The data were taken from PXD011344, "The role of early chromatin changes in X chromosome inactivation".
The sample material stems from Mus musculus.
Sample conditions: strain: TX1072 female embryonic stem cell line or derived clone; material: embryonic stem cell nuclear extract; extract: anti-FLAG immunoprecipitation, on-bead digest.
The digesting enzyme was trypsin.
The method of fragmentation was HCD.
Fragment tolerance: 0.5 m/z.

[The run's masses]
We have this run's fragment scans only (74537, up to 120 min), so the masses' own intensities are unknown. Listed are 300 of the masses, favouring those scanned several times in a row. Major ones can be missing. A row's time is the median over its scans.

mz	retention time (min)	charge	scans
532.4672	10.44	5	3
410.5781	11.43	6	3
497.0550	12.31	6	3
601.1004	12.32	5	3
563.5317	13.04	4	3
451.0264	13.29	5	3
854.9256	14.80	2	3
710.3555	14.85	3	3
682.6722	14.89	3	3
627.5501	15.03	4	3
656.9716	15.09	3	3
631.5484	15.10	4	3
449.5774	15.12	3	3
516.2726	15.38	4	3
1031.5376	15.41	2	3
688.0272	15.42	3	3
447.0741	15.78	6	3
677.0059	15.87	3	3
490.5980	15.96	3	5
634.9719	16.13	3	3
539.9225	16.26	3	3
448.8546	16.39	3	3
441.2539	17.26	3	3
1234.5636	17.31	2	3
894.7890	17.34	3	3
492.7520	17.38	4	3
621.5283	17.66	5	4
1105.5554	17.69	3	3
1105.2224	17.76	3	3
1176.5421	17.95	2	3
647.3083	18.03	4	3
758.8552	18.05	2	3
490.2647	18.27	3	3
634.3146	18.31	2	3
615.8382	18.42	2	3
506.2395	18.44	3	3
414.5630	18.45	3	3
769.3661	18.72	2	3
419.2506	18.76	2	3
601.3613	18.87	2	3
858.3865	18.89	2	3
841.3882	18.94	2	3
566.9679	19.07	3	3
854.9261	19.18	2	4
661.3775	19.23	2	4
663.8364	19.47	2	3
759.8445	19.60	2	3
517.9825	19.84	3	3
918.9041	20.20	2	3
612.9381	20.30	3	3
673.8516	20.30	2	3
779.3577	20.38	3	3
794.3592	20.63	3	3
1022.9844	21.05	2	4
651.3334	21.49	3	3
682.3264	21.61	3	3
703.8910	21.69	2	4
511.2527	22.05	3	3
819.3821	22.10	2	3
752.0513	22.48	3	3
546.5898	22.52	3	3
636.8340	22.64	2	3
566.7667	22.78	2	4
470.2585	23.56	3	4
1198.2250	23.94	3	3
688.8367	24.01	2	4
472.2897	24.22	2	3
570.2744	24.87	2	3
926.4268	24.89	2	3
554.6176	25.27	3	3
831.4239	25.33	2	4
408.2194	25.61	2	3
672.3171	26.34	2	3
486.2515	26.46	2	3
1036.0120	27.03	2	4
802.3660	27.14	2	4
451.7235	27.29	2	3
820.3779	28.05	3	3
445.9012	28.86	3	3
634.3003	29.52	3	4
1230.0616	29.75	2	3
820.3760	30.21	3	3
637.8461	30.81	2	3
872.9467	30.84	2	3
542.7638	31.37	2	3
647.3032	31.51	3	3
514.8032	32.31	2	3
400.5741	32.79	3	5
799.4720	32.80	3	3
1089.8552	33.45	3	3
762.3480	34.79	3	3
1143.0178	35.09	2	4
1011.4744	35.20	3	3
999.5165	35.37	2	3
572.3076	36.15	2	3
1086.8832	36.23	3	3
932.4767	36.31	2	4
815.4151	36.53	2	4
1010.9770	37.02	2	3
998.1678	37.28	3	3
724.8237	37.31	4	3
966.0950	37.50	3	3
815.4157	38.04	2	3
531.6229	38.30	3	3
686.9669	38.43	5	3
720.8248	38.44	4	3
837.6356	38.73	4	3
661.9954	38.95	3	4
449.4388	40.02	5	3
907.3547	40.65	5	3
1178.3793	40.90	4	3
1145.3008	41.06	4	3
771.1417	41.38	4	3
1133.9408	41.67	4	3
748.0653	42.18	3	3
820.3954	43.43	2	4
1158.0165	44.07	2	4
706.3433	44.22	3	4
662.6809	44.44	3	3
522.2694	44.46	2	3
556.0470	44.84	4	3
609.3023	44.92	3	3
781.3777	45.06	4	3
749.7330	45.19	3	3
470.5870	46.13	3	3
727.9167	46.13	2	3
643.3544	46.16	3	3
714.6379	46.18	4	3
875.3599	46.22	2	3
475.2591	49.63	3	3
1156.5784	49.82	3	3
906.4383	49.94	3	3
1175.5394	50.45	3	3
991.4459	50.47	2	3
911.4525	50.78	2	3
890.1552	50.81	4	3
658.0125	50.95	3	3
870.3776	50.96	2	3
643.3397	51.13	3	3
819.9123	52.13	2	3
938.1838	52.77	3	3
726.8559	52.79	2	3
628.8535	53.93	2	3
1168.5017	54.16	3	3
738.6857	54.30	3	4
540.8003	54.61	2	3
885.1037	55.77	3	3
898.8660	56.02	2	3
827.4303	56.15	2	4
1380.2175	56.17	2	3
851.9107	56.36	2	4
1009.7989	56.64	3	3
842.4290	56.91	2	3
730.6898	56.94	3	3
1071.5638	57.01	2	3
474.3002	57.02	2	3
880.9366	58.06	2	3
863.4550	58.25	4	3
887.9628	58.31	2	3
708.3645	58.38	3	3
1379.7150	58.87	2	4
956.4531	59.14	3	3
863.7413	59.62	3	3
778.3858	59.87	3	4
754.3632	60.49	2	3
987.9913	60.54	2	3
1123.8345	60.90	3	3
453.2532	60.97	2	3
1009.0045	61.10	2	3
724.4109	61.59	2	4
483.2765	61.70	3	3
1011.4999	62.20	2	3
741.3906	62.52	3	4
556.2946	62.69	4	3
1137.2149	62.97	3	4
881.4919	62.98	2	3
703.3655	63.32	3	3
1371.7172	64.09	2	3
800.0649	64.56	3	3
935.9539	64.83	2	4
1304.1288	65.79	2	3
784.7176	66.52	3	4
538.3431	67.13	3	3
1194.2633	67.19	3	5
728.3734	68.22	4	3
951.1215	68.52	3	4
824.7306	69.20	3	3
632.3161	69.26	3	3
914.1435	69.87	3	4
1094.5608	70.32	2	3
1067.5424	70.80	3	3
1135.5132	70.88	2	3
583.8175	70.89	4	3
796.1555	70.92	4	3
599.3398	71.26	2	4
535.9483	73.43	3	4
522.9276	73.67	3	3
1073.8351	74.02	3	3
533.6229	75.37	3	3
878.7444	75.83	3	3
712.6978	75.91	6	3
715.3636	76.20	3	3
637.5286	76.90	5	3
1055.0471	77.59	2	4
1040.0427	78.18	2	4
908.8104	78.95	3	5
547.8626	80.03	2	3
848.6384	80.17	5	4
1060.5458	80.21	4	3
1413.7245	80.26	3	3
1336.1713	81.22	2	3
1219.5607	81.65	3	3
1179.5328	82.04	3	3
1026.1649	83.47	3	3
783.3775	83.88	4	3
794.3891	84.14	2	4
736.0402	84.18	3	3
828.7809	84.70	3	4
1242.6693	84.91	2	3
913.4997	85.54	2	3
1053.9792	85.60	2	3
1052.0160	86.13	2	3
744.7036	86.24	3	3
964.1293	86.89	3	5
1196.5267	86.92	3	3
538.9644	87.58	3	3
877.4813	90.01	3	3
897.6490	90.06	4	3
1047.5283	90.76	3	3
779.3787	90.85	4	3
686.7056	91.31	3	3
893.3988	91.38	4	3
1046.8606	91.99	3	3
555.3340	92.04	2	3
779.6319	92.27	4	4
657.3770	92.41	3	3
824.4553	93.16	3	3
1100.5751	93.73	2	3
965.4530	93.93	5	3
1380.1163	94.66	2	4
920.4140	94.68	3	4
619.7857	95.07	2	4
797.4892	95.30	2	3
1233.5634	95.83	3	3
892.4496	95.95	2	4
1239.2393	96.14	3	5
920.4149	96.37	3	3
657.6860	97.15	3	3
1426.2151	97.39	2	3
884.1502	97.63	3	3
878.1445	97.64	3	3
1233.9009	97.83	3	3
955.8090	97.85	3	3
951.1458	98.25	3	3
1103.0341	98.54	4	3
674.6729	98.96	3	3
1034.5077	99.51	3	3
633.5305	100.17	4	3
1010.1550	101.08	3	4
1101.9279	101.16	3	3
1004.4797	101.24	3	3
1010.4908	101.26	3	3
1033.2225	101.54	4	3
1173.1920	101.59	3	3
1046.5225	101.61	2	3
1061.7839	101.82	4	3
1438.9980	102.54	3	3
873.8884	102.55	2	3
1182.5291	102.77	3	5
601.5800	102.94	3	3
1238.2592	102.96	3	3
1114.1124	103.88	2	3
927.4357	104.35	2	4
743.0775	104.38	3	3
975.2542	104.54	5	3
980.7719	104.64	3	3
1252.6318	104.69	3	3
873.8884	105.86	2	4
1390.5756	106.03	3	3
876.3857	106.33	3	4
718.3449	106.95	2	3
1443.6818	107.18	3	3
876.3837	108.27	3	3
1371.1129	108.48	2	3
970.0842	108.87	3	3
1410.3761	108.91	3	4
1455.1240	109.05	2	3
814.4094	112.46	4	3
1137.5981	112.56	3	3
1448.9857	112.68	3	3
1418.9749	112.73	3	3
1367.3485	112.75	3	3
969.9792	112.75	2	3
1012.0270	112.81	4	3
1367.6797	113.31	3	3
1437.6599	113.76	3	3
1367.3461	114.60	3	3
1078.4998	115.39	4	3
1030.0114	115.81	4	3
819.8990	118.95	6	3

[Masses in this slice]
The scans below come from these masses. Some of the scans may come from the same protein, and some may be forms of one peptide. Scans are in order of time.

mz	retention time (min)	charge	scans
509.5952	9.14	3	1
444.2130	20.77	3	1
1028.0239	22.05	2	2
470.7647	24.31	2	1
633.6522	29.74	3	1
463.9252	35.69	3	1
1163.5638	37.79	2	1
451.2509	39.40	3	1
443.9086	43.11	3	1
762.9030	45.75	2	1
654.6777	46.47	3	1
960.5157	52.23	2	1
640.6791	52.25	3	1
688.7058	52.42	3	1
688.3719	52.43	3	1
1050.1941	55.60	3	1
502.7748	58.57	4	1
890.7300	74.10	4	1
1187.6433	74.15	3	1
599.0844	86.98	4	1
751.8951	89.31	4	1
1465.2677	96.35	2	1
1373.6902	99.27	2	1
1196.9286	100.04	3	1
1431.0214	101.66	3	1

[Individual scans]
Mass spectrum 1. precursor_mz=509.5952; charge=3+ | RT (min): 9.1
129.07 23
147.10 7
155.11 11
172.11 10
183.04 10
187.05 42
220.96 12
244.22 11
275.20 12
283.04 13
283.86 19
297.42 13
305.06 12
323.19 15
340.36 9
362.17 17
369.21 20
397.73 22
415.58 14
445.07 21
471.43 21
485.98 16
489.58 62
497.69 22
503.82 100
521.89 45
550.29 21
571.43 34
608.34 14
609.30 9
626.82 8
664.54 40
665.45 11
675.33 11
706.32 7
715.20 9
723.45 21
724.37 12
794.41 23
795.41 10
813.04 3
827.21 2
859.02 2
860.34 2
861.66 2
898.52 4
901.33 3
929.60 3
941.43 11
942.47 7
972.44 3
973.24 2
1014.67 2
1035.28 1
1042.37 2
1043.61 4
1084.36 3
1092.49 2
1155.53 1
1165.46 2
Fragment annotation: y1 = 147.10, y2 = 244.22, y5 = 608.34, y6 = 723.45, y6 2+ = 362.17, y7 = 794.41, y7 2+ = 397.73, y8 = 941.43, y8 2+ = 471.43, y9 = 1042.37, y9 2+ = 521.89, y10 2+ = 571.43, y12 2+ = 664.54, y6-NH3 = 706.32, y11-H2O 2+ = 626.82, b2-NH3 = 183.04, b4-NH3 = 369.21, b9-H2O = 901.33, b10-H2O = 972.44, a2 = 172.11, y1-H2O or b3 2+ = 129.07, p-H2O 3+ = 503.82, y6 isotope = 724.37, y7 isotope = 795.41, y8 isotope = 942.47
Proposed peptide: QAGEVTFADAHRPK
P(correct): 99%
Source protein: Serine/arginine-rich splicing factor 5 (Srsf5, O35326)

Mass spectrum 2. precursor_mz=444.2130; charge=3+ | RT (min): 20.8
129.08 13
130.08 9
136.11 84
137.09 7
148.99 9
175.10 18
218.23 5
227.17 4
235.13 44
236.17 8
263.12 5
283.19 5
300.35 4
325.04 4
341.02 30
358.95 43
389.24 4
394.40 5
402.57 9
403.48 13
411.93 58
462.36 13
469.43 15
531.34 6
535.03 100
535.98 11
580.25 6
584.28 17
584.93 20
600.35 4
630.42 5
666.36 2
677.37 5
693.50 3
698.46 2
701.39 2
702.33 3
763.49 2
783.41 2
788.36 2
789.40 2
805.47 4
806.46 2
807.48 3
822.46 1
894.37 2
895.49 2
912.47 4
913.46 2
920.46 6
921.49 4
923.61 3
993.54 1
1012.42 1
Fragment annotation: y1 = 175.10, y4 2+ = 283.19, y6 = 822.46, y6 2+ = 411.93, y7 2+ = 469.43, y8 2+ = 535.03, y9 2+ = 584.28, b2 = 263.12, y5-NH3 = 677.37, y6-H2O 2+ = 402.57, y7-NH3 = 920.46, a2 = 235.13, imm(Y) = 136.11, y7-NH3 isotope = 921.49
Proposed peptide: YVMDQEFSRR
P(correct): 99%
Source protein: Disks large homolog 5 (Dlg5, E9Q9R9)

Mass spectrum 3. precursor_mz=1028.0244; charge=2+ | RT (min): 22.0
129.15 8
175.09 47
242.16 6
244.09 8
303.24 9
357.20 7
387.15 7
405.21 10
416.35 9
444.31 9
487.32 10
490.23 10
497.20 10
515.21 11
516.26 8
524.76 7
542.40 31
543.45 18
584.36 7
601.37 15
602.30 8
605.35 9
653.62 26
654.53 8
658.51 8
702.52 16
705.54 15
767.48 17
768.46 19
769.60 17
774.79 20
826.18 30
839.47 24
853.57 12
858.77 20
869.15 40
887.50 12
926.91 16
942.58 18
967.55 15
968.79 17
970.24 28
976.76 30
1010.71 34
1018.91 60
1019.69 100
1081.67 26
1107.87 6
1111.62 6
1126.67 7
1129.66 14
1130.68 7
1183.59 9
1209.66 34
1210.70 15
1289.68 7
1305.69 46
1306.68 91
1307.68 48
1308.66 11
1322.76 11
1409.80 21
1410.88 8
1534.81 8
Fragment annotation: y2 = 303.24, y3 = 416.35, y4 = 487.32, y5 = 601.37, y6 = 702.52, y7 = 839.47, y8 = 967.55, y9 = 1081.67, y10 = 1209.66, y10 2+ = 605.35, y11 = 1322.76, y12 = 1409.80, y12 2+ = 705.54, y14 2+ = 826.18, y16 2+ = 926.91, b4 = 405.21, y5-NH3 = 584.36, y11-NH3 = 1305.69, b4-H2O = 387.15, a5 = 490.23, y1 or a2 = 175.09, p-H2O 2+ = 1018.91, y10 isotope = 1210.70, y12 isotope = 1410.88
Proposed peptide: AMSDLQSLQNQHTNALKR
P(correct): 99%
Source protein: Disks large homolog 5 (Dlg5, E9Q9R9)

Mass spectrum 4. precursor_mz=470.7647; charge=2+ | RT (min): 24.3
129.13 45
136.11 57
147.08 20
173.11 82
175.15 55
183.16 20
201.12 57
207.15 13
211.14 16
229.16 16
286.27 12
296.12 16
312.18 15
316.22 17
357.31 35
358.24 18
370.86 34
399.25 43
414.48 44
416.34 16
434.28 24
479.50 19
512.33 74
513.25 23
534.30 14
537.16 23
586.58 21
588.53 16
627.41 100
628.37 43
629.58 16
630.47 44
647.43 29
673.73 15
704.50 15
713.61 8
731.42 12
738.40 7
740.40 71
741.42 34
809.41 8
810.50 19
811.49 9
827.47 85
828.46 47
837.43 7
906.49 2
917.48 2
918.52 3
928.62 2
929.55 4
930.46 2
Fragment annotation: y1 = 175.15, y2 = 312.18, y3 = 399.25, y4 = 512.33, y5 = 627.41, y6 = 740.40, y6 2+ = 370.86, y7 = 827.47, y7 2+ = 414.48, b2 = 201.12, y7-H2O = 809.41, y7-NH3 = 810.50, b2-H2O = 183.16, a2 = 173.11, a3 = 286.27, a7 = 738.40, y4 isotope = 513.25, y5 isotope = 628.37, y6 isotope = 741.42, y7-NH3 isotope = 811.49, y7 isotope = 828.46
Proposed peptide: LSLDLSHR
P(correct): 99%
Source protein: Disks large homolog 5 (Dlg5, E9Q9R9)

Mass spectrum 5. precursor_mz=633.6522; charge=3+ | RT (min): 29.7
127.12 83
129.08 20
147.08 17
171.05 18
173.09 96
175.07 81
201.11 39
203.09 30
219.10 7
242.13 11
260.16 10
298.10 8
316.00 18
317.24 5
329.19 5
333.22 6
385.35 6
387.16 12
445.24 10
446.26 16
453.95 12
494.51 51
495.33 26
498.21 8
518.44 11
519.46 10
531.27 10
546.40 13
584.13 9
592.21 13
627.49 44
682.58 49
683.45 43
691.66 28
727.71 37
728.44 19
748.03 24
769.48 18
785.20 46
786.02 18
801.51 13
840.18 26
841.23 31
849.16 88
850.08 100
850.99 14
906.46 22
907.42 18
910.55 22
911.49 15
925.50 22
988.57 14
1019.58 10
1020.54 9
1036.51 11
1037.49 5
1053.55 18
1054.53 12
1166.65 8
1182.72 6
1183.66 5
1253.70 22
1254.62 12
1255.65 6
Relative to scan 3, this peptide measures about 156.10 Da lighter. Moved by the same mass: scan 3's y2 to 147.08 (y1 here), y3 to 260.16 (y2 here), y5 to 445.24 (y4 here), y6 to 546.40 (y5 here), y9 to 925.50 (y8 here).
Fragment annotation: y1 = 147.08, y2 = 260.16, y4 = 445.24, y5 = 546.40, y8 = 925.50, y9 = 1053.55, y10 = 1166.65, y10 2+ = 584.13, y11 = 1253.70, y11 2+ = 627.49, y12 2+ = 691.66, y13 2+ = 748.03, y15 2+ = 849.16, b2 = 203.09, b13 2+ = 727.71, b14 2+ = 785.20, y1-H2O = 129.08, y2-H2O = 242.13, y9-NH3 = 1036.51, y12-H2O 2+ = 682.58, y15-H2O 2+ = 840.18, b4-H2O = 387.16, a2 = 175.07, b5 or y9-H2O 2+ = 518.44, y9-NH3 isotope = 1037.49, y9 isotope = 1054.53, y11 isotope = 1254.62
Proposed peptide: AMSDLQSLQNQHTNALK
P(correct): 99%
Source protein: Disks large homolog 5 (Dlg5, E9Q9R9)

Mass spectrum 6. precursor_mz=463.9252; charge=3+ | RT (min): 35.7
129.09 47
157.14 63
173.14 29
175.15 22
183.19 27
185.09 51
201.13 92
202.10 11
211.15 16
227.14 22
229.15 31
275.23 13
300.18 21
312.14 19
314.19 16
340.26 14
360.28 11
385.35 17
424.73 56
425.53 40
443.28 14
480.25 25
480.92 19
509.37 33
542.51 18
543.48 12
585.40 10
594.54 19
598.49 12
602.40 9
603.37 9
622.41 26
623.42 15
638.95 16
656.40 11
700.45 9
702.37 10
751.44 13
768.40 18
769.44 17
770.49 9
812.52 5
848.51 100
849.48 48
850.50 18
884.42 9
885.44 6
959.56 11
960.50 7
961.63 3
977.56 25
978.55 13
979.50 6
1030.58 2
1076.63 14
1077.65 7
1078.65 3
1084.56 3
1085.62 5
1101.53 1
Fragment annotation: y2 = 275.23, y4 = 509.37, y5 = 622.41, y6 = 751.44, y7 = 848.51, y7 2+ = 424.73, y8 = 977.56, y9 = 1076.63, y11 2+ = 638.95, b2 = 185.09, b3 = 314.19, b7 = 768.40, y1-H2O = 129.09, y8-H2O = 959.56, y8-H2O 2+ = 480.25, a2 = 157.14, y7 isotope = 849.48, y8 isotope = 978.55, y9 isotope = 1077.65
Proposed peptide: LAEVEPELSFKK
P(correct): 99%
Source protein: Disks large homolog 5 (Dlg5, E9Q9R9)

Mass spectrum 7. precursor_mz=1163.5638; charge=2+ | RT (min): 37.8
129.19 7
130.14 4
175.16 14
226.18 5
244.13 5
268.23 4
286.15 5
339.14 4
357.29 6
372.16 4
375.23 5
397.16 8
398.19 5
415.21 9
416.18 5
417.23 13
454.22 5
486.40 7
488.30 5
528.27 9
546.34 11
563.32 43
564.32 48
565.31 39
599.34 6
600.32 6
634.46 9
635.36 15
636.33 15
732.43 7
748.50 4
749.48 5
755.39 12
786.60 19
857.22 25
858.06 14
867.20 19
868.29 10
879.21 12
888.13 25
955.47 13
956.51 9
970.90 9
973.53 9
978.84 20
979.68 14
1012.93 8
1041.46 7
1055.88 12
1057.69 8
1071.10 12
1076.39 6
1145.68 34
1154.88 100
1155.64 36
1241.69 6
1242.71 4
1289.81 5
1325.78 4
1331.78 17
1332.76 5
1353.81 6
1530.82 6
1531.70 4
Fragment annotation: y1 = 175.16, y3 = 417.23, y4 = 546.34, y6 = 732.43, y8 = 973.53, y13 2+ = 786.60, b7 = 755.39, b9 = 955.47, y2-NH3 = 286.15, y4-H2O = 528.27, y10-H2O 2+ = 599.34, a12 = 1325.78, p-H2O 2+ = 1154.88
Proposed peptide: VAMHNSDLSRLEQLGEENQR
P(correct): 90%
Source protein: Disks large homolog 5 (Dlg5, E9Q9R9)

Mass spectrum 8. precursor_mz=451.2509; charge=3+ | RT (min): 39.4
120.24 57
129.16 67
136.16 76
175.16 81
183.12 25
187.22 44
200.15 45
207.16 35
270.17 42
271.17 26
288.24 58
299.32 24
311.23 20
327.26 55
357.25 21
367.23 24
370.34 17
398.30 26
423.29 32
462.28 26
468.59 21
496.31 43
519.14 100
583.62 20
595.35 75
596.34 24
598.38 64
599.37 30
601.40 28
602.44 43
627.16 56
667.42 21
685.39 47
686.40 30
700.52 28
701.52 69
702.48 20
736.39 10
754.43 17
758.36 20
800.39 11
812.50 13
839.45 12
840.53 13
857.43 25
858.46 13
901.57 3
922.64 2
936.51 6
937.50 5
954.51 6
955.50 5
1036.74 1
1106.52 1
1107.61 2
Fragment annotation: y1 = 175.16, y2 = 288.24, y4 = 598.38, y5 = 685.39, y6 = 800.39, y7 = 857.43, y8 = 954.51, y11 2+ = 627.16, b4 = 398.30, b7 = 667.42, b8 = 754.43, b9 = 901.57, y2-H2O = 270.17, y7-H2O = 839.45, y8-H2O = 936.51, b8-H2O = 736.39, a4 = 370.34, imm(F) = 120.24, imm(Y) = 136.16, y4 isotope = 599.37, y7 isotope = 858.46
Proposed peptide: VKGLPGDSFYIR
P(correct): 99%
Source protein: Disks large homolog 5 (Dlg5, E9Q9R9)

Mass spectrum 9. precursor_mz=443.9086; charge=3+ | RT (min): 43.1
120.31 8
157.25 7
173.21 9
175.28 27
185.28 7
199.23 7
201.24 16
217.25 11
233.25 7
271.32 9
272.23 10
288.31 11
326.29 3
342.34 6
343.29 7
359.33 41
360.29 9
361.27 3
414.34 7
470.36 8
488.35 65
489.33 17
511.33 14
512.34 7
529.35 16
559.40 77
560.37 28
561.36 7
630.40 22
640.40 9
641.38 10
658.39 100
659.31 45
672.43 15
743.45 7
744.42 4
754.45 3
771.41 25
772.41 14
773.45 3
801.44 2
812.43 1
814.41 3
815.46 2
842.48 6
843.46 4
Fragment annotation: y1 = 175.28, y2 = 288.31, y3 = 359.33, y4 = 488.35, y5 = 559.40, y6 = 672.43, y7 = 801.44, b2 = 272.23, b3 = 343.29, b5 = 529.35, b6 = 658.39, b7 = 771.41, b8 = 842.48, y1-H2O = 157.25, y3-NH3 = 342.34, y4-H2O = 470.36, b3-NH3 = 326.29, b5-H2O = 511.33, b6-H2O = 640.40, b6-NH3 = 641.38, b7-NH3 = 754.45, a4 = 414.34, y2-NH3 or y5-H2O 2+ = 271.32, y3 isotope = 360.29, y4 isotope = 489.33, y5 isotope = 560.37, b6 isotope = 659.31, b7 isotope = 772.41, b8 isotope = 843.46
Proposed peptide: DRAVSELAEALR
P(correct): 99%
Source protein: Disks large homolog 5 (Dlg5, E9Q9R9)

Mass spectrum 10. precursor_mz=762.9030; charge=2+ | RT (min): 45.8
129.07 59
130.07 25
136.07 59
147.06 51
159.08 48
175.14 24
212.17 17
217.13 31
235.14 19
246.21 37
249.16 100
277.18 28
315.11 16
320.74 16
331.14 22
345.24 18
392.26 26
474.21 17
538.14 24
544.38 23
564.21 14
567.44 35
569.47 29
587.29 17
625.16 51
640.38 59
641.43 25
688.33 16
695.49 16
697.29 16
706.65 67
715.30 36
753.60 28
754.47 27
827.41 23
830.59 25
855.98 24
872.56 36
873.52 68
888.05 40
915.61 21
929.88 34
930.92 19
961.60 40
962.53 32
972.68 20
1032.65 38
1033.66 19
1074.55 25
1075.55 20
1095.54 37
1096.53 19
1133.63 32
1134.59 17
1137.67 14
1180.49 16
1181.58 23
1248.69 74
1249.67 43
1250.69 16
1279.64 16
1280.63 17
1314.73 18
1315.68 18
Fragment annotation: y1 = 147.06, y2 = 246.21, y3 = 345.24, y4 = 474.21, y5 = 587.29, y6 = 715.30, y7 = 830.59, y8 = 961.60, y9 = 1032.65, y10 = 1133.63, y10 2+ = 567.44, y11 = 1248.69, y11 2+ = 625.16, y12 2+ = 706.65, b2 = 277.18, b3 = 392.26, b5 = 564.21, b10 = 1180.49, b11 = 1279.64, b11 2+ = 640.38, y1-H2O = 129.07, y5-H2O = 569.47, a2 = 249.16, imm(Y) = 136.07, y9 isotope = 1033.66, y10 isotope = 1134.59, y11 isotope = 1249.67
Proposed peptide: LYDTAMDKLEVVK
P(correct): 99%
Source protein: Disks large homolog 5 (Dlg5, E9Q9R9)

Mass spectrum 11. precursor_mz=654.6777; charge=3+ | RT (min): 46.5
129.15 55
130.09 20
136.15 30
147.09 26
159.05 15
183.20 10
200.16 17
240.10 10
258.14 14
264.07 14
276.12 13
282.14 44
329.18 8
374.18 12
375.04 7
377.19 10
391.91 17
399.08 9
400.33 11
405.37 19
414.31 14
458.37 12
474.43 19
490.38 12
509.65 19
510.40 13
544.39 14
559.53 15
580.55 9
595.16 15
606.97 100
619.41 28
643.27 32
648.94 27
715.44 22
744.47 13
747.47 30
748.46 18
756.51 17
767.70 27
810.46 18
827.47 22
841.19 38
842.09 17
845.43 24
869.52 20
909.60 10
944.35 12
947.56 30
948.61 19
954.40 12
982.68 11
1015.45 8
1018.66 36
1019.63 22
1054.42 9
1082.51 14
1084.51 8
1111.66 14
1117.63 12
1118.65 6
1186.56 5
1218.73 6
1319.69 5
Fragment annotation: y1 = 147.09, y2 = 276.12, y3 = 377.19, y4 = 490.38, y5 = 619.41, y6 = 747.47, y8 = 947.56, y8 2+ = 474.43, y9 = 1018.66, y10 = 1117.63, y10 2+ = 559.53, y11 = 1218.73, y12 = 1319.69, y14 2+ = 767.70, y15 2+ = 841.19, y16 2+ = 909.60, y16 3+ = 606.97, b3 = 282.14, b5 = 544.39, b6 = 643.27, b7 = 744.47, b8 = 845.43, b9 = 944.35, b10 = 1015.45, y1-H2O = 129.15, y2-H2O = 258.14, b8-H2O = 827.47, b11-H2O = 1084.51, p-H2O 3+ = 648.94, y6 isotope = 748.46, y8 isotope = 948.61, y9 isotope = 1019.63, y10 isotope = 1118.65
Proposed peptide: SGHFDVTTVASIKEITEK
P(correct): 99%
Source protein: Disks large homolog 5 (Dlg5, E9Q9R9)

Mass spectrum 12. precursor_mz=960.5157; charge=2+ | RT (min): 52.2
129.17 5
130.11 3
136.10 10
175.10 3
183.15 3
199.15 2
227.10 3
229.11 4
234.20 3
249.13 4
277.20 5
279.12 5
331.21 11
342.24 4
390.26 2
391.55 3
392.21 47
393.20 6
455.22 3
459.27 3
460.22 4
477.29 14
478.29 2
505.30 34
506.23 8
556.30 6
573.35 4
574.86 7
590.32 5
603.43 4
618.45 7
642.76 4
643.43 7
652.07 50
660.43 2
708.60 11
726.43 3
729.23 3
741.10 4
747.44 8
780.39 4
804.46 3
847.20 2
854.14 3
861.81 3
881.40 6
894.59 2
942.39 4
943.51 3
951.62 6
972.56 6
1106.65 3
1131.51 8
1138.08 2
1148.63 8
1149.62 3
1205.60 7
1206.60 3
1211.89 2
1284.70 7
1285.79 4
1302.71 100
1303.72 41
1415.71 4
Fragment annotation: y2 = 234.20, y3 = 331.21, y4 = 459.27, y5 = 556.30, y6 = 643.43, y7 = 780.39, y8 = 881.40, y11 = 1148.63, y11 2+ = 574.86, y12 = 1205.60, y12 2+ = 603.43, y13 = 1302.71, y13 2+ = 652.07, y14 = 1415.71, y14 2+ = 708.60, b2 = 229.11, b3 = 392.21, b4 = 505.30, b5 = 618.45, y1-H2O = 129.17, y11-NH3 = 1131.51, y13-H2O = 1284.70, a4 = 477.29, a5 = 590.32, p-H2O 2+ = 951.62, imm(Y) = 136.10, b3 isotope = 393.20, b4 isotope = 506.23, y11 isotope = 1149.62, y12 isotope = 1206.60, y13-H2O isotope = 1285.79, y13 isotope = 1303.72
Proposed peptide: IDYLLPGPGLTHSPQPSK
P(correct): 99%
Source protein: Disks large homolog 5 (Dlg5, E9Q9R9)

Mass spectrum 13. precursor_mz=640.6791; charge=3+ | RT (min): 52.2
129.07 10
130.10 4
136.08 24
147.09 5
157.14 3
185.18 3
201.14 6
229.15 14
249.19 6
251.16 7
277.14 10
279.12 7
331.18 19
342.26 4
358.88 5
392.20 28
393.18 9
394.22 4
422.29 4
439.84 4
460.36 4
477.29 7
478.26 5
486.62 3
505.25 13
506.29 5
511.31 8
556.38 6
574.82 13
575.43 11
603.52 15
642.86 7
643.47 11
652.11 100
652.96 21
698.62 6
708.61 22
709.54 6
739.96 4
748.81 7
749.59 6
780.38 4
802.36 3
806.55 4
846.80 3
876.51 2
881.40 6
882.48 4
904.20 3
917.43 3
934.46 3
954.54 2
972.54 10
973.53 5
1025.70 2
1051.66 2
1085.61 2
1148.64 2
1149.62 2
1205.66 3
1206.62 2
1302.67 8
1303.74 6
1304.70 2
The same neutral mass as scan 12, at another charge and at about the same time. Recurring here: that scan's y8, y11, y11 2+, y12, y12 2+, y13, y13 2+ and y14 2+.
Fragment annotation: y1 = 147.09, y3 = 331.18, y5 = 556.38, y7 = 780.38, y8 = 881.40, y10 = 1051.66, y11 = 1148.64, y11 2+ = 574.82, y12 = 1205.66, y12 2+ = 603.52, y13 = 1302.67, y13 2+ = 652.11, y14 2+ = 708.61, y17 2+ = 904.20, b2 = 229.15, b3 = 392.20, b4 = 505.25, y1-H2O = 129.07, y13-H2O 2+ = 642.86, b10-H2O 2+ = 511.31, a2 = 201.14, a4 = 477.29, y6 or y13-NH3 2+ = 643.47, imm(Y) = 136.08, b3 isotope = 393.18, b4 isotope = 506.29, y8 isotope = 882.48, y11 isotope = 1149.62, y12 isotope = 1206.62, y13 isotope = 1303.74
Proposed peptide: IDYLLPGPGLTHSPQPSK
P(correct): 99%
Source protein: Disks large homolog 5 (Dlg5, E9Q9R9)

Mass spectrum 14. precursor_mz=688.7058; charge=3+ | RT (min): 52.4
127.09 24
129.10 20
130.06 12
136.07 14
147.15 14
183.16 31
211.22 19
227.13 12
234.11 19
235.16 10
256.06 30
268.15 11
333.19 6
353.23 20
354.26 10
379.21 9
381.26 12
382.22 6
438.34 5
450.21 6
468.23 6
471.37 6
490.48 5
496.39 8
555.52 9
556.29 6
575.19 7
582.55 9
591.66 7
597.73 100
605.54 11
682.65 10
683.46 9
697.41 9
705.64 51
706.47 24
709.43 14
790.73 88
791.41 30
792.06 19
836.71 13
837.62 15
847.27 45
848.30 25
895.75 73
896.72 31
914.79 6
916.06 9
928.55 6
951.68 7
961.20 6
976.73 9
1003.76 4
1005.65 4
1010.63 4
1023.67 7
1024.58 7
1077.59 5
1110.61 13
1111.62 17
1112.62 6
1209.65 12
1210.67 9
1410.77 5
Fragment annotation: y1 = 147.15, y2 = 234.11, y3 = 333.19, y4 = 496.39, y7 = 709.43, y8 = 837.62, y10 = 1023.67, y11 = 1110.61, y12 = 1209.65, y12 2+ = 605.54, y14 2+ = 705.64, y16 2+ = 790.73, y17 2+ = 847.27, y18 2+ = 895.75, y18 3+ = 597.73, y20 2+ = 1003.76, y1-H2O = 129.10, y10-H2O = 1005.65, b2-H2O = 127.09, b3-H2O = 256.06, b4-H2O = 353.23, b10-H2O 2+ = 468.23, p-H2O 3+ = 682.65, imm(Y) = 136.07, y12 isotope = 1210.67
Proposed peptide: GSEPLGISIVSGEKGGVYVSK via the M+1 peak
P(correct): 99%
Source protein: Disks large homolog 5 (Dlg5, E9Q9R9)

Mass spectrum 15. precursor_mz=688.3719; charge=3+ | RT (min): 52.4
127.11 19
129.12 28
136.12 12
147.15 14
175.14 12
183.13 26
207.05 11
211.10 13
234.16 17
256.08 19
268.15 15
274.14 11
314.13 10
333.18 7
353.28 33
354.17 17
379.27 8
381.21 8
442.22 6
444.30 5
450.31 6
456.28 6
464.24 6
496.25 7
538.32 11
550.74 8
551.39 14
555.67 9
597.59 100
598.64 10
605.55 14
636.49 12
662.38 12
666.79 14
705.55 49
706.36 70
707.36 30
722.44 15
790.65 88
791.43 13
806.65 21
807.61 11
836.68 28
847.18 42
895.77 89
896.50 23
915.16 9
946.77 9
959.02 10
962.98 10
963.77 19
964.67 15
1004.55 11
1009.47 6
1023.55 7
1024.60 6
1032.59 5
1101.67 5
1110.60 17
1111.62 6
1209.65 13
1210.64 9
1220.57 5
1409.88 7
Fragment annotation: y1 = 147.15, y2 = 234.16, y3 = 333.18, y4 = 496.25, y10 = 1023.55, y11 = 1110.60, y11 2+ = 555.67, y12 = 1209.65, y12 2+ = 605.55, y14 = 1409.88, y14 2+ = 705.55, y16 2+ = 790.65, y17 2+ = 847.18, y18 2+ = 895.77, y18 3+ = 597.59, b3 = 274.14, b15 2+ = 706.36, b20 2+ = 959.02, y1-H2O = 129.12, b2-H2O = 127.11, b3-H2O = 256.08, b4-H2O = 353.28, b7-H2O = 636.49, a5 = 456.28, imm(Y) = 136.12, y11 isotope = 1111.62, y12 isotope = 1210.64
Proposed peptide: GSEPLGISIVSGEKGGVYVSK
P(correct): 99%
Source protein: Disks large homolog 5 (Dlg5, E9Q9R9)

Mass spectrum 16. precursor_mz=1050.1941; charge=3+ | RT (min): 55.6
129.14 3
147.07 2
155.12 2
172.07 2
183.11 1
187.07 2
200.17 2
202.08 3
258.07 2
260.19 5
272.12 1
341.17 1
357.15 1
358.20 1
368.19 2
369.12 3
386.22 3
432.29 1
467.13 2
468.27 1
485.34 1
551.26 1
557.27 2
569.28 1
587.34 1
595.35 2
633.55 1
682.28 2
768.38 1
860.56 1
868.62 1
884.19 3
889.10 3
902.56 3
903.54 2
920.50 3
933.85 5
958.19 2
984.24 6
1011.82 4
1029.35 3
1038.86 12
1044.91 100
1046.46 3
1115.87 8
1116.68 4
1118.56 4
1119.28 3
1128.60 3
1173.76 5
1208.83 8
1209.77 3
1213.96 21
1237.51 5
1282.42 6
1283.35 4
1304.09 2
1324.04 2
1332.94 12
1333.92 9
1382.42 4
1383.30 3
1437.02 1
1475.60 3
Against scan 1, this peptide measures about 1621.80 Da heavier. The peaks in common include that scan's y1. Moved by the same mass, divided by the ion's charge: that scan's y7 2+ to 1208.83 (y22 2+ here), y8 2+ to 1282.42 (y23 2+ here), y9 2+ to 1332.94 (y24 2+ here), y10 2+ to 1382.42 (y25 2+ here).
Fragment annotation: y1 = 147.07, y2 = 260.19, y9 = 1029.35, y10 = 1128.60, y18 2+ = 1011.82, y20 2+ = 1115.87, y22 2+ = 1208.83, y23 2+ = 1282.42, y24 2+ = 1332.94, y25 2+ = 1382.42, b2 = 200.17, b4 = 386.22, b4-NH3 = 369.12, a2 = 172.07
Proposed peptide: QAGEVTFADAHRPKLNEGVVEFASYGDLK
P(correct): 99%
Source protein: Serine/arginine-rich splicing factor 5 (Srsf5, O35326)

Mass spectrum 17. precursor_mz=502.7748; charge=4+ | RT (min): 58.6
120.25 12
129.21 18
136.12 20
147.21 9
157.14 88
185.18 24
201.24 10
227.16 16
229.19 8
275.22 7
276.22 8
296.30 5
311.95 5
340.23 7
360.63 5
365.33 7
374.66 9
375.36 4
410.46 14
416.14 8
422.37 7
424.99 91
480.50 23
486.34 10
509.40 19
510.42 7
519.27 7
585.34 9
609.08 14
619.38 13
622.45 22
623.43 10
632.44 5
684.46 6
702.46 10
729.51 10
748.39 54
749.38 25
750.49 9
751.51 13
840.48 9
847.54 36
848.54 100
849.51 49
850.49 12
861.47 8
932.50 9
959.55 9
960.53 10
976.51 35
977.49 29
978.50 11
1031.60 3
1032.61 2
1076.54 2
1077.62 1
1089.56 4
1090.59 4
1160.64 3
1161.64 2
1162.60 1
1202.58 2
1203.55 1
Compared with scan 6, this peptide measures about 618.32 Da heavier. The peaks in common include scan 6's y2, y4, y5, y6, y7, y7 2+ and y9. Moved by the same mass: that scan's b3 to 932.50 (b8 here).
Fragment annotation: y1 = 147.21, y2 = 275.22, y3 = 422.37, y4 = 509.40, y5 = 622.45, y5 2+ = 311.95, y6 = 751.51, y7 = 848.54, y7 2+ = 424.99, y9 = 1076.54, y15 3+ = 609.08, b2 = 185.18, b5 = 619.38, b8 = 932.50, b9 = 1031.60, b10 = 1160.64, y8-H2O = 959.55, y8-H2O 2+ = 480.50, a2 = 157.14, imm(F) = 120.25, imm(Y) = 136.12, y4 isotope = 510.42, y5 isotope = 623.43, y7 isotope = 849.51, b9 isotope = 1032.61, y9 isotope = 1077.62, b10 isotope = 1161.64
Proposed peptide: ALYDRLAEVEPELSFKK
P(correct): 99%
Source protein: Disks large homolog 5 (Dlg5, E9Q9R9)

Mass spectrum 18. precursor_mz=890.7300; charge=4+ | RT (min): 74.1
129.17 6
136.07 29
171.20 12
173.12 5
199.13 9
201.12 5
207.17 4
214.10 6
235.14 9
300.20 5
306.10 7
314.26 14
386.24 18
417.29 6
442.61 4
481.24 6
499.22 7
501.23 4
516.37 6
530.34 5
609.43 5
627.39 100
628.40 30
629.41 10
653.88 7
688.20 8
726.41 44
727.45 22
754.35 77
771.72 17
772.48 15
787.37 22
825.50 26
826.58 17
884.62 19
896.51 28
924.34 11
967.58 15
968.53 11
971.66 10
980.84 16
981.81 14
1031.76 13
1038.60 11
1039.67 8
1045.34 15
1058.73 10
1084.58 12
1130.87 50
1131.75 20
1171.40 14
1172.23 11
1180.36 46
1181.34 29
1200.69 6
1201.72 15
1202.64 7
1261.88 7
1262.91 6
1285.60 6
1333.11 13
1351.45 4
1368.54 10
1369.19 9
Fragment annotation: y4 = 386.24, y6 = 530.34, y7 = 627.39, y7 2+ = 314.26, y8 = 726.41, y9 = 825.50, y10 = 896.51, y11 = 967.58, y12 = 1038.60, y13 = 1201.72, b2 = 199.13, b3 = 300.20, b18 2+ = 924.34, b19 2+ = 980.84, b20 2+ = 1045.34, b22 2+ = 1130.87, b22 3+ = 754.35, b23 2+ = 1180.36, b23 3+ = 787.37, b24 2+ = 1261.88, b26 2+ = 1333.11, b27 2+ = 1368.54, y1-H2O = 129.17, y2-NH3 = 201.12, y7-H2O = 609.43, b19-H2O 2+ = 971.66, b23-H2O 2+ = 1171.40, a2 = 171.20, imm(Y) = 136.07, y7 isotope = 628.40, y8 isotope = 727.45, y9 isotope = 826.58, y11 isotope = 968.53, y12 isotope = 1039.67, y13 isotope = 1202.64
Proposed peptide: VVTPLHINLSGQKDSGISLENGVYAAAVVPGSPAAK
P(correct): 99%
Source protein: Disks large homolog 5 (Dlg5, E9Q9R9)

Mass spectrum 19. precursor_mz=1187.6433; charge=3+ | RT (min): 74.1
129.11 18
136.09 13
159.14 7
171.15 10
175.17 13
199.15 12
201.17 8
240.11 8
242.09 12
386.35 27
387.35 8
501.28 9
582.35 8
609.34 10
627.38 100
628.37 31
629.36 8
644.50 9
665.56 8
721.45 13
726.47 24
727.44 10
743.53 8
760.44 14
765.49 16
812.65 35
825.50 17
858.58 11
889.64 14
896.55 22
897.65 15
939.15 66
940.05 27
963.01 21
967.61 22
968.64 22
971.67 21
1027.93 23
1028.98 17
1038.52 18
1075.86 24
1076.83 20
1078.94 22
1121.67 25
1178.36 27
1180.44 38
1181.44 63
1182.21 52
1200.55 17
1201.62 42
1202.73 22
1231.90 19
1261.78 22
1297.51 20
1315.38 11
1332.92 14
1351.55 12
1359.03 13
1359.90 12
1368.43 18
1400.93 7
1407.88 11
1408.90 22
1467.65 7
Fragment annotation: y4 = 386.35, y7 = 627.38, y8 = 726.47, y9 = 825.50, y10 = 896.55, y11 = 967.61, y12 = 1038.52, y13 = 1201.62, y27 3+ = 858.58, y29 2+ = 1400.93, b2 = 199.15, b7 = 760.44, b23 2+ = 1180.44, b24 2+ = 1261.78, b25 2+ = 1297.51, b26 2+ = 1332.92, b27 2+ = 1368.43, b29 2+ = 1467.65, y1-H2O = 129.11, y2-NH3 = 201.17, y7-H2O = 609.34, b19-H2O 2+ = 971.67, b28-H2O 2+ = 1408.90, a2 = 171.15, b22-H2O 2+ or y34 3+ = 1121.67, p-H2O 3+ = 1181.44, imm(Y) = 136.09, y4 isotope = 387.35, y7 isotope = 628.37, y8 isotope = 727.44, y10 isotope = 897.65, y13 isotope = 1202.73
Proposed peptide: VVTPLHINLSGQKDSGISLENGVYAAAVVPGSPAAK via the M+1 peak
P(correct): 75%
Runners-up: VVTPLHINLSGQKDSGISLEN(+0.98)GVYAAAVVPGSPAAK, 10%; VVTPLHIN(+0.98)LSGQKDSGISLENGVYAAAVVPGSPAAK, 5%
Source protein: Disks large homolog 5 (Dlg5, E9Q9R9)

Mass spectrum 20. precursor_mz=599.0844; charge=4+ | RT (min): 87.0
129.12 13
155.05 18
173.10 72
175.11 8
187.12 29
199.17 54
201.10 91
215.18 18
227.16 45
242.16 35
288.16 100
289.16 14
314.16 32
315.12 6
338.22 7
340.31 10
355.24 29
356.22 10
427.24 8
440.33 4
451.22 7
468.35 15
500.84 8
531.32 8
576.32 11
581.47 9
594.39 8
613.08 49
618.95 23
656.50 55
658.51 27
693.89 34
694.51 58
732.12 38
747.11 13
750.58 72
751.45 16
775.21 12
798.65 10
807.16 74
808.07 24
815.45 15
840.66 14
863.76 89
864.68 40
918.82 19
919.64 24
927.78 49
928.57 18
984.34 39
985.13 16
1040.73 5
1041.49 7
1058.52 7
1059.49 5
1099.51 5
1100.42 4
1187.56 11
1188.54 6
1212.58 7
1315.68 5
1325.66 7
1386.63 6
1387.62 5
Fragment annotation: y1 = 175.11, y2 = 288.16, y4 = 531.32, y6 = 815.45, y8 = 1058.52, y9 = 1187.56, y9 2+ = 594.39, y10 = 1315.68, y10 2+ = 658.51, y11 = 1386.63, y11 2+ = 693.89, y12 2+ = 750.58, y12 3+ = 500.84, y13 2+ = 807.16, y14 2+ = 863.76, y14 3+ = 576.32, y15 2+ = 927.78, y15 3+ = 618.95, y16 2+ = 984.34, y16 3+ = 656.50, y17 2+ = 1040.73, b2 = 201.10, b3 = 314.16, b4 = 427.24, y8-NH3 = 1041.49, a2 = 173.10, y18 3+ or b13 2+ = 732.12, y8 isotope = 1059.49, y9 isotope = 1188.54, y11 isotope = 1387.62
Proposed peptide: AELLLQLLLAKEQDHFQDLR
P(correct): 99%
Source protein: Disks large homolog 5 (Dlg5, E9Q9R9)

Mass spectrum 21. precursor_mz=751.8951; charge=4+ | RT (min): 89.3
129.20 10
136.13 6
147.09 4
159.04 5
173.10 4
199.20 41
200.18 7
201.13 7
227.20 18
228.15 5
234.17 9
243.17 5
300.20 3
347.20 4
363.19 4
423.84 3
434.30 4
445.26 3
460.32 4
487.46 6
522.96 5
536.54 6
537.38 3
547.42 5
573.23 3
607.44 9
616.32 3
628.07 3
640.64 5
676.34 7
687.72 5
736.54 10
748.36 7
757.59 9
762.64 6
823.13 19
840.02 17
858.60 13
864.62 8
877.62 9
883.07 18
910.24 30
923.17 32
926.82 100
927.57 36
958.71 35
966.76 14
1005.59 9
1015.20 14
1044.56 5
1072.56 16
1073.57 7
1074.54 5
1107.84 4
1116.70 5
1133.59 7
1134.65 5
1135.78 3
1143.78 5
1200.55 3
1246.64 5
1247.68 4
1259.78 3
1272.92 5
Fragment annotation: y1 = 147.09, y2 = 234.17, y3 = 363.19, y4 = 434.30, y5 = 547.42, y6 = 676.34, y9 = 1005.59, y10 = 1133.59, y11 = 1246.64, y16 2+ = 910.24, y16 3+ = 607.44, y17 2+ = 966.76, y23 3+ = 883.07, y24 3+ = 926.82, b2 = 227.20, b4 = 445.26, b8 2+ = 487.46, b9 = 1072.56, y1-H2O = 129.20, y13-H2O 2+ = 736.54, a2 = 199.20, y7-H2O or b13 2+ = 757.59, b9 isotope = 1073.57, y10 isotope = 1134.65, y11 isotope = 1247.68
Proposed peptide: LIMSERDQVISELDKLQTEVELAESK via the M+1 peak
P(correct): 99%
Source protein: Disks large homolog 5 (Dlg5, E9Q9R9)

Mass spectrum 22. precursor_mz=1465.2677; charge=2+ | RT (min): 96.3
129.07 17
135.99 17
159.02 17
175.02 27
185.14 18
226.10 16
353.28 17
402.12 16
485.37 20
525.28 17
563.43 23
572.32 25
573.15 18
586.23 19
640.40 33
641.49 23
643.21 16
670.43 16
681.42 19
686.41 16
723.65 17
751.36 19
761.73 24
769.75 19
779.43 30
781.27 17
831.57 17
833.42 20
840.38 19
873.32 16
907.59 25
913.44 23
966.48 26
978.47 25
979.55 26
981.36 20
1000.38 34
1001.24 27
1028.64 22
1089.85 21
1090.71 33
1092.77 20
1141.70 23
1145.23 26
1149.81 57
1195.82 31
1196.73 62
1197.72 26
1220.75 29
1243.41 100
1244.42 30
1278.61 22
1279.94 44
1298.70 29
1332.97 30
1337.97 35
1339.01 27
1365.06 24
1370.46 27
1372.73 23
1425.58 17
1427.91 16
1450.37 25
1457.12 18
Fragment annotation: y1 = 175.02, y3 = 402.12, y5 = 572.32, y6 = 686.41, y7 = 833.42, y23 2+ = 1279.94, b8 = 779.43, b9 = 907.59, b10 = 978.47, y11-H2O = 1298.70, b4-H2O = 353.28, a8 = 751.36, imm(Y) = 135.99
Proposed peptide: VTLGSIAHQAGLEYGDQLLEFNGINLR via the M+1 peak
P(correct): 75%
Source protein: Disks large homolog 5 (Dlg5, E9Q9R9), if the peptide is right

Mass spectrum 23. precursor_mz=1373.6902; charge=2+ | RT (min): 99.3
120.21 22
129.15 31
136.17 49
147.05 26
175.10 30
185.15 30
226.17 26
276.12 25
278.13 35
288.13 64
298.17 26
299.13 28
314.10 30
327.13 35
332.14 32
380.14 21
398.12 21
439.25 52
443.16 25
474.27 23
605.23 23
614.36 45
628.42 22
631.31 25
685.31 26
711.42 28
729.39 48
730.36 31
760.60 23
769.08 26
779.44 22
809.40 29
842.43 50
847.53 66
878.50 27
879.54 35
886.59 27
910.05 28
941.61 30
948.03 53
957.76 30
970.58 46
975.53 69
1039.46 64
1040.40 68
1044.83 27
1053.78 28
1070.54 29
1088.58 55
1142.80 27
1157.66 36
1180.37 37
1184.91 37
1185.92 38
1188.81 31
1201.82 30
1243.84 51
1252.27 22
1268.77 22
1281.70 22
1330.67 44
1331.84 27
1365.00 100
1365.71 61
Fragment annotation: y1 = 175.10, y2 = 288.13, y5 = 631.31, y6 = 760.60, y7 = 847.53, y8 = 975.53, y9 = 1088.58, y10 = 1201.82, y11 = 1330.67, y20 2+ = 1252.27, b6 = 614.36, b7 = 729.39, b8 = 842.43, b9 = 970.58, b15 2+ = 886.59, y9-H2O = 1070.54, b3-H2O = 226.17, b7-H2O = 711.42, p-H2O 2+ = 1365.00, y11 isotope = 1331.84
Proposed peptide: ATAQNKDLQWEMELLQSELTELR
P(correct): 99%
Source protein: Disks large homolog 5 (Dlg5, E9Q9R9)

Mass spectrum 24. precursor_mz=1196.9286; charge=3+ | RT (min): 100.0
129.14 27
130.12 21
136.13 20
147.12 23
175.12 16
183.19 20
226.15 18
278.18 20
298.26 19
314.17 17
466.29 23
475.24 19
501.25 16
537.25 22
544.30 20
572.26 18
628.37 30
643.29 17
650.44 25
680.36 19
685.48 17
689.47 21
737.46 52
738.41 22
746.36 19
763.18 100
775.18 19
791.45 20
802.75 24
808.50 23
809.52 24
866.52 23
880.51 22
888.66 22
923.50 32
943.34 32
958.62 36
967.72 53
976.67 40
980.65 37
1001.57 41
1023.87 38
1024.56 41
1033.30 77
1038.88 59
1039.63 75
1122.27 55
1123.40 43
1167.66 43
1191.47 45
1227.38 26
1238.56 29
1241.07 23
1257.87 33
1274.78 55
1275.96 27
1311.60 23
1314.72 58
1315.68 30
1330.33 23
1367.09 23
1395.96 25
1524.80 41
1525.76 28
Fragment annotation: y1 = 175.12, y3 = 466.29, y4 = 537.25, y5 = 650.44, y6 = 737.46, y8 = 923.50, y10 = 1167.66, y11 = 1314.72, y13 = 1524.80, y13 2+ = 763.18, y28 3+ = 1038.88, b5 = 475.24, b10 = 1001.57, b10 2+ = 501.25, b15 2+ = 775.18, b19 2+ = 976.67, b20 2+ = 1033.30, b23 3+ = 808.50, b28 3+ = 980.65, b7-NH3 = 643.29, b16-H2O 2+ = 809.52, b17-H2O 2+ = 866.52, b19-H2O 2+ = 967.72, imm(Y) = 136.13, y6 isotope = 738.41, y11 isotope = 1315.68, y13 isotope = 1525.76
Proposed peptide: SGSKDGKDLLALDTFSNDSIPLFEDSVSLAYQR
P(correct): 90%
Source protein: Disks large homolog 5 (Dlg5, E9Q9R9)

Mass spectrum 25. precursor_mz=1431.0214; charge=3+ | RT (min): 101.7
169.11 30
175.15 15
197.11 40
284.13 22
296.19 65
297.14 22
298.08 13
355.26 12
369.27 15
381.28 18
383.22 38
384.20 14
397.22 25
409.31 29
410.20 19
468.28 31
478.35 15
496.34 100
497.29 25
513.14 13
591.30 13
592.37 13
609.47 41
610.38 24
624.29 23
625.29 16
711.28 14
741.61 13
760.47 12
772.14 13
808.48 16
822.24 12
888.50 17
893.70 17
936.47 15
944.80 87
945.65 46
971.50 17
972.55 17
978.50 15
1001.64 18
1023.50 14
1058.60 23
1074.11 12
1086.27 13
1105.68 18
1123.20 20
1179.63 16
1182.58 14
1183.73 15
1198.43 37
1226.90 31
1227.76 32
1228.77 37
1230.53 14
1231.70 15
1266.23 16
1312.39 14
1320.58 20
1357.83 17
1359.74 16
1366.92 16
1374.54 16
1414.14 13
Fragment annotation: y1 = 175.15, y6 = 624.29, y7 = 711.28, y9 = 971.50, y10 = 1058.60, y17 2+ = 936.47, y20 2+ = 1086.27, y23 2+ = 1226.90, b4 = 397.22, b5 = 496.34, b6 = 609.47, b26 2+ = 1366.92, b5-H2O = 478.35, b9-NH3 = 888.50, b26-H2O 2+ = 1357.83, a4 = 369.27, b5 isotope = 497.29
Proposed peptide: ISPVVIPAQCLEEQECVPAIGELSPEGQEWSPYSPGHASR via the M+1 peak
P(correct): 80%
Source protein: Disks large homolog 5 (Dlg5, E9Q9R9), if the peptide is right

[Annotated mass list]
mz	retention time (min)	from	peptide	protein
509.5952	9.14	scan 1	QAGEVTFADAHRPK	Srsf5
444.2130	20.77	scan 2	YVMDQEFSRR	Dlg5
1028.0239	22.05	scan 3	AMSDLQSLQNQHTNALKR	Dlg5
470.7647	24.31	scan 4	LSLDLSHR	Dlg5
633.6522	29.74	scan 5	AMSDLQSLQNQHTNALK	Dlg5
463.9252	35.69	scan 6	LAEVEPELSFKK	Dlg5
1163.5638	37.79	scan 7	VAMHNSDLSRLEQLGEENQR	Dlg5
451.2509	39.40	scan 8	VKGLPGDSFYIR	Dlg5
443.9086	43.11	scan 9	DRAVSELAEALR	Dlg5
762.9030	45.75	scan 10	LYDTAMDKLEVVK	Dlg5
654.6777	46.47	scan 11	SGHFDVTTVASIKEITEK	Dlg5
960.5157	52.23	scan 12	IDYLLPGPGLTHSPQPSK	Dlg5
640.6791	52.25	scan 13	IDYLLPGPGLTHSPQPSK	Dlg5
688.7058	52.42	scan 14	GSEPLGISIVSGEKGGVYVSK via the M+1 peak	Dlg5
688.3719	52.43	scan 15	GSEPLGISIVSGEKGGVYVSK	Dlg5
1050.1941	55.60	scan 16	QAGEVTFADAHRPKLNEGVVEFASYGDLK	Srsf5
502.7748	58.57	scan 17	ALYDRLAEVEPELSFKK	Dlg5
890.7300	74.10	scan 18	VVTPLHINLSGQKDSGISLENGVYAAAVVPGSPAAK	Dlg5
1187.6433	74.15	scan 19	VVTPLHINLSGQKDSGISLENGVYAAAVVPGSPAAK via the M+1 peak (uncertain)	Dlg5
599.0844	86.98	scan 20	AELLLQLLLAKEQDHFQDLR	Dlg5
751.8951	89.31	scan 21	LIMSERDQVISELDKLQTEVELAESK via the M+1 peak	Dlg5
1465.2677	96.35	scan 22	VTLGSIAHQAGLEYGDQLLEFNGINLR via the M+1 peak (uncertain)	Dlg5, if the peptide is right
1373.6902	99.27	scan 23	ATAQNKDLQWEMELLQSELTELR	Dlg5
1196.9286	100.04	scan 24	SGSKDGKDLLALDTFSNDSIPLFEDSVSLAYQR	Dlg5
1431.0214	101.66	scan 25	ISPVVIPAQCLEEQECVPAIGELSPEGQEWSPYSPGHASR via the M+1 peak (uncertain)	Dlg5, if the peptide is right

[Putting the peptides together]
- Scans 1 and 16: 2 peptides of Serine/arginine-rich splicing factor 5 (Srsf5, O35326). These scans cover residues 130-158 of its 269 residues.
- Scans 2, 3, 4, 5, 6, 7, 8, 9, 10, 11, 12, 13, 14, 15, 17, 18, 19, 20, 21, 23 and 24: 18 peptides of Disks large homolog 5 (Dlg5, E9Q9R9). These scans cover residues 53-72, 198-215, 302-314, 328-347, 386-408, 434-459, 552-563, 716-751, 988-1005, 1231-1238, 1356-1376, 1591-1619, 1658-1667, 1700-1732 and 1797-1814 of its 1921 residues. Scans 22 and 25 may belong here too.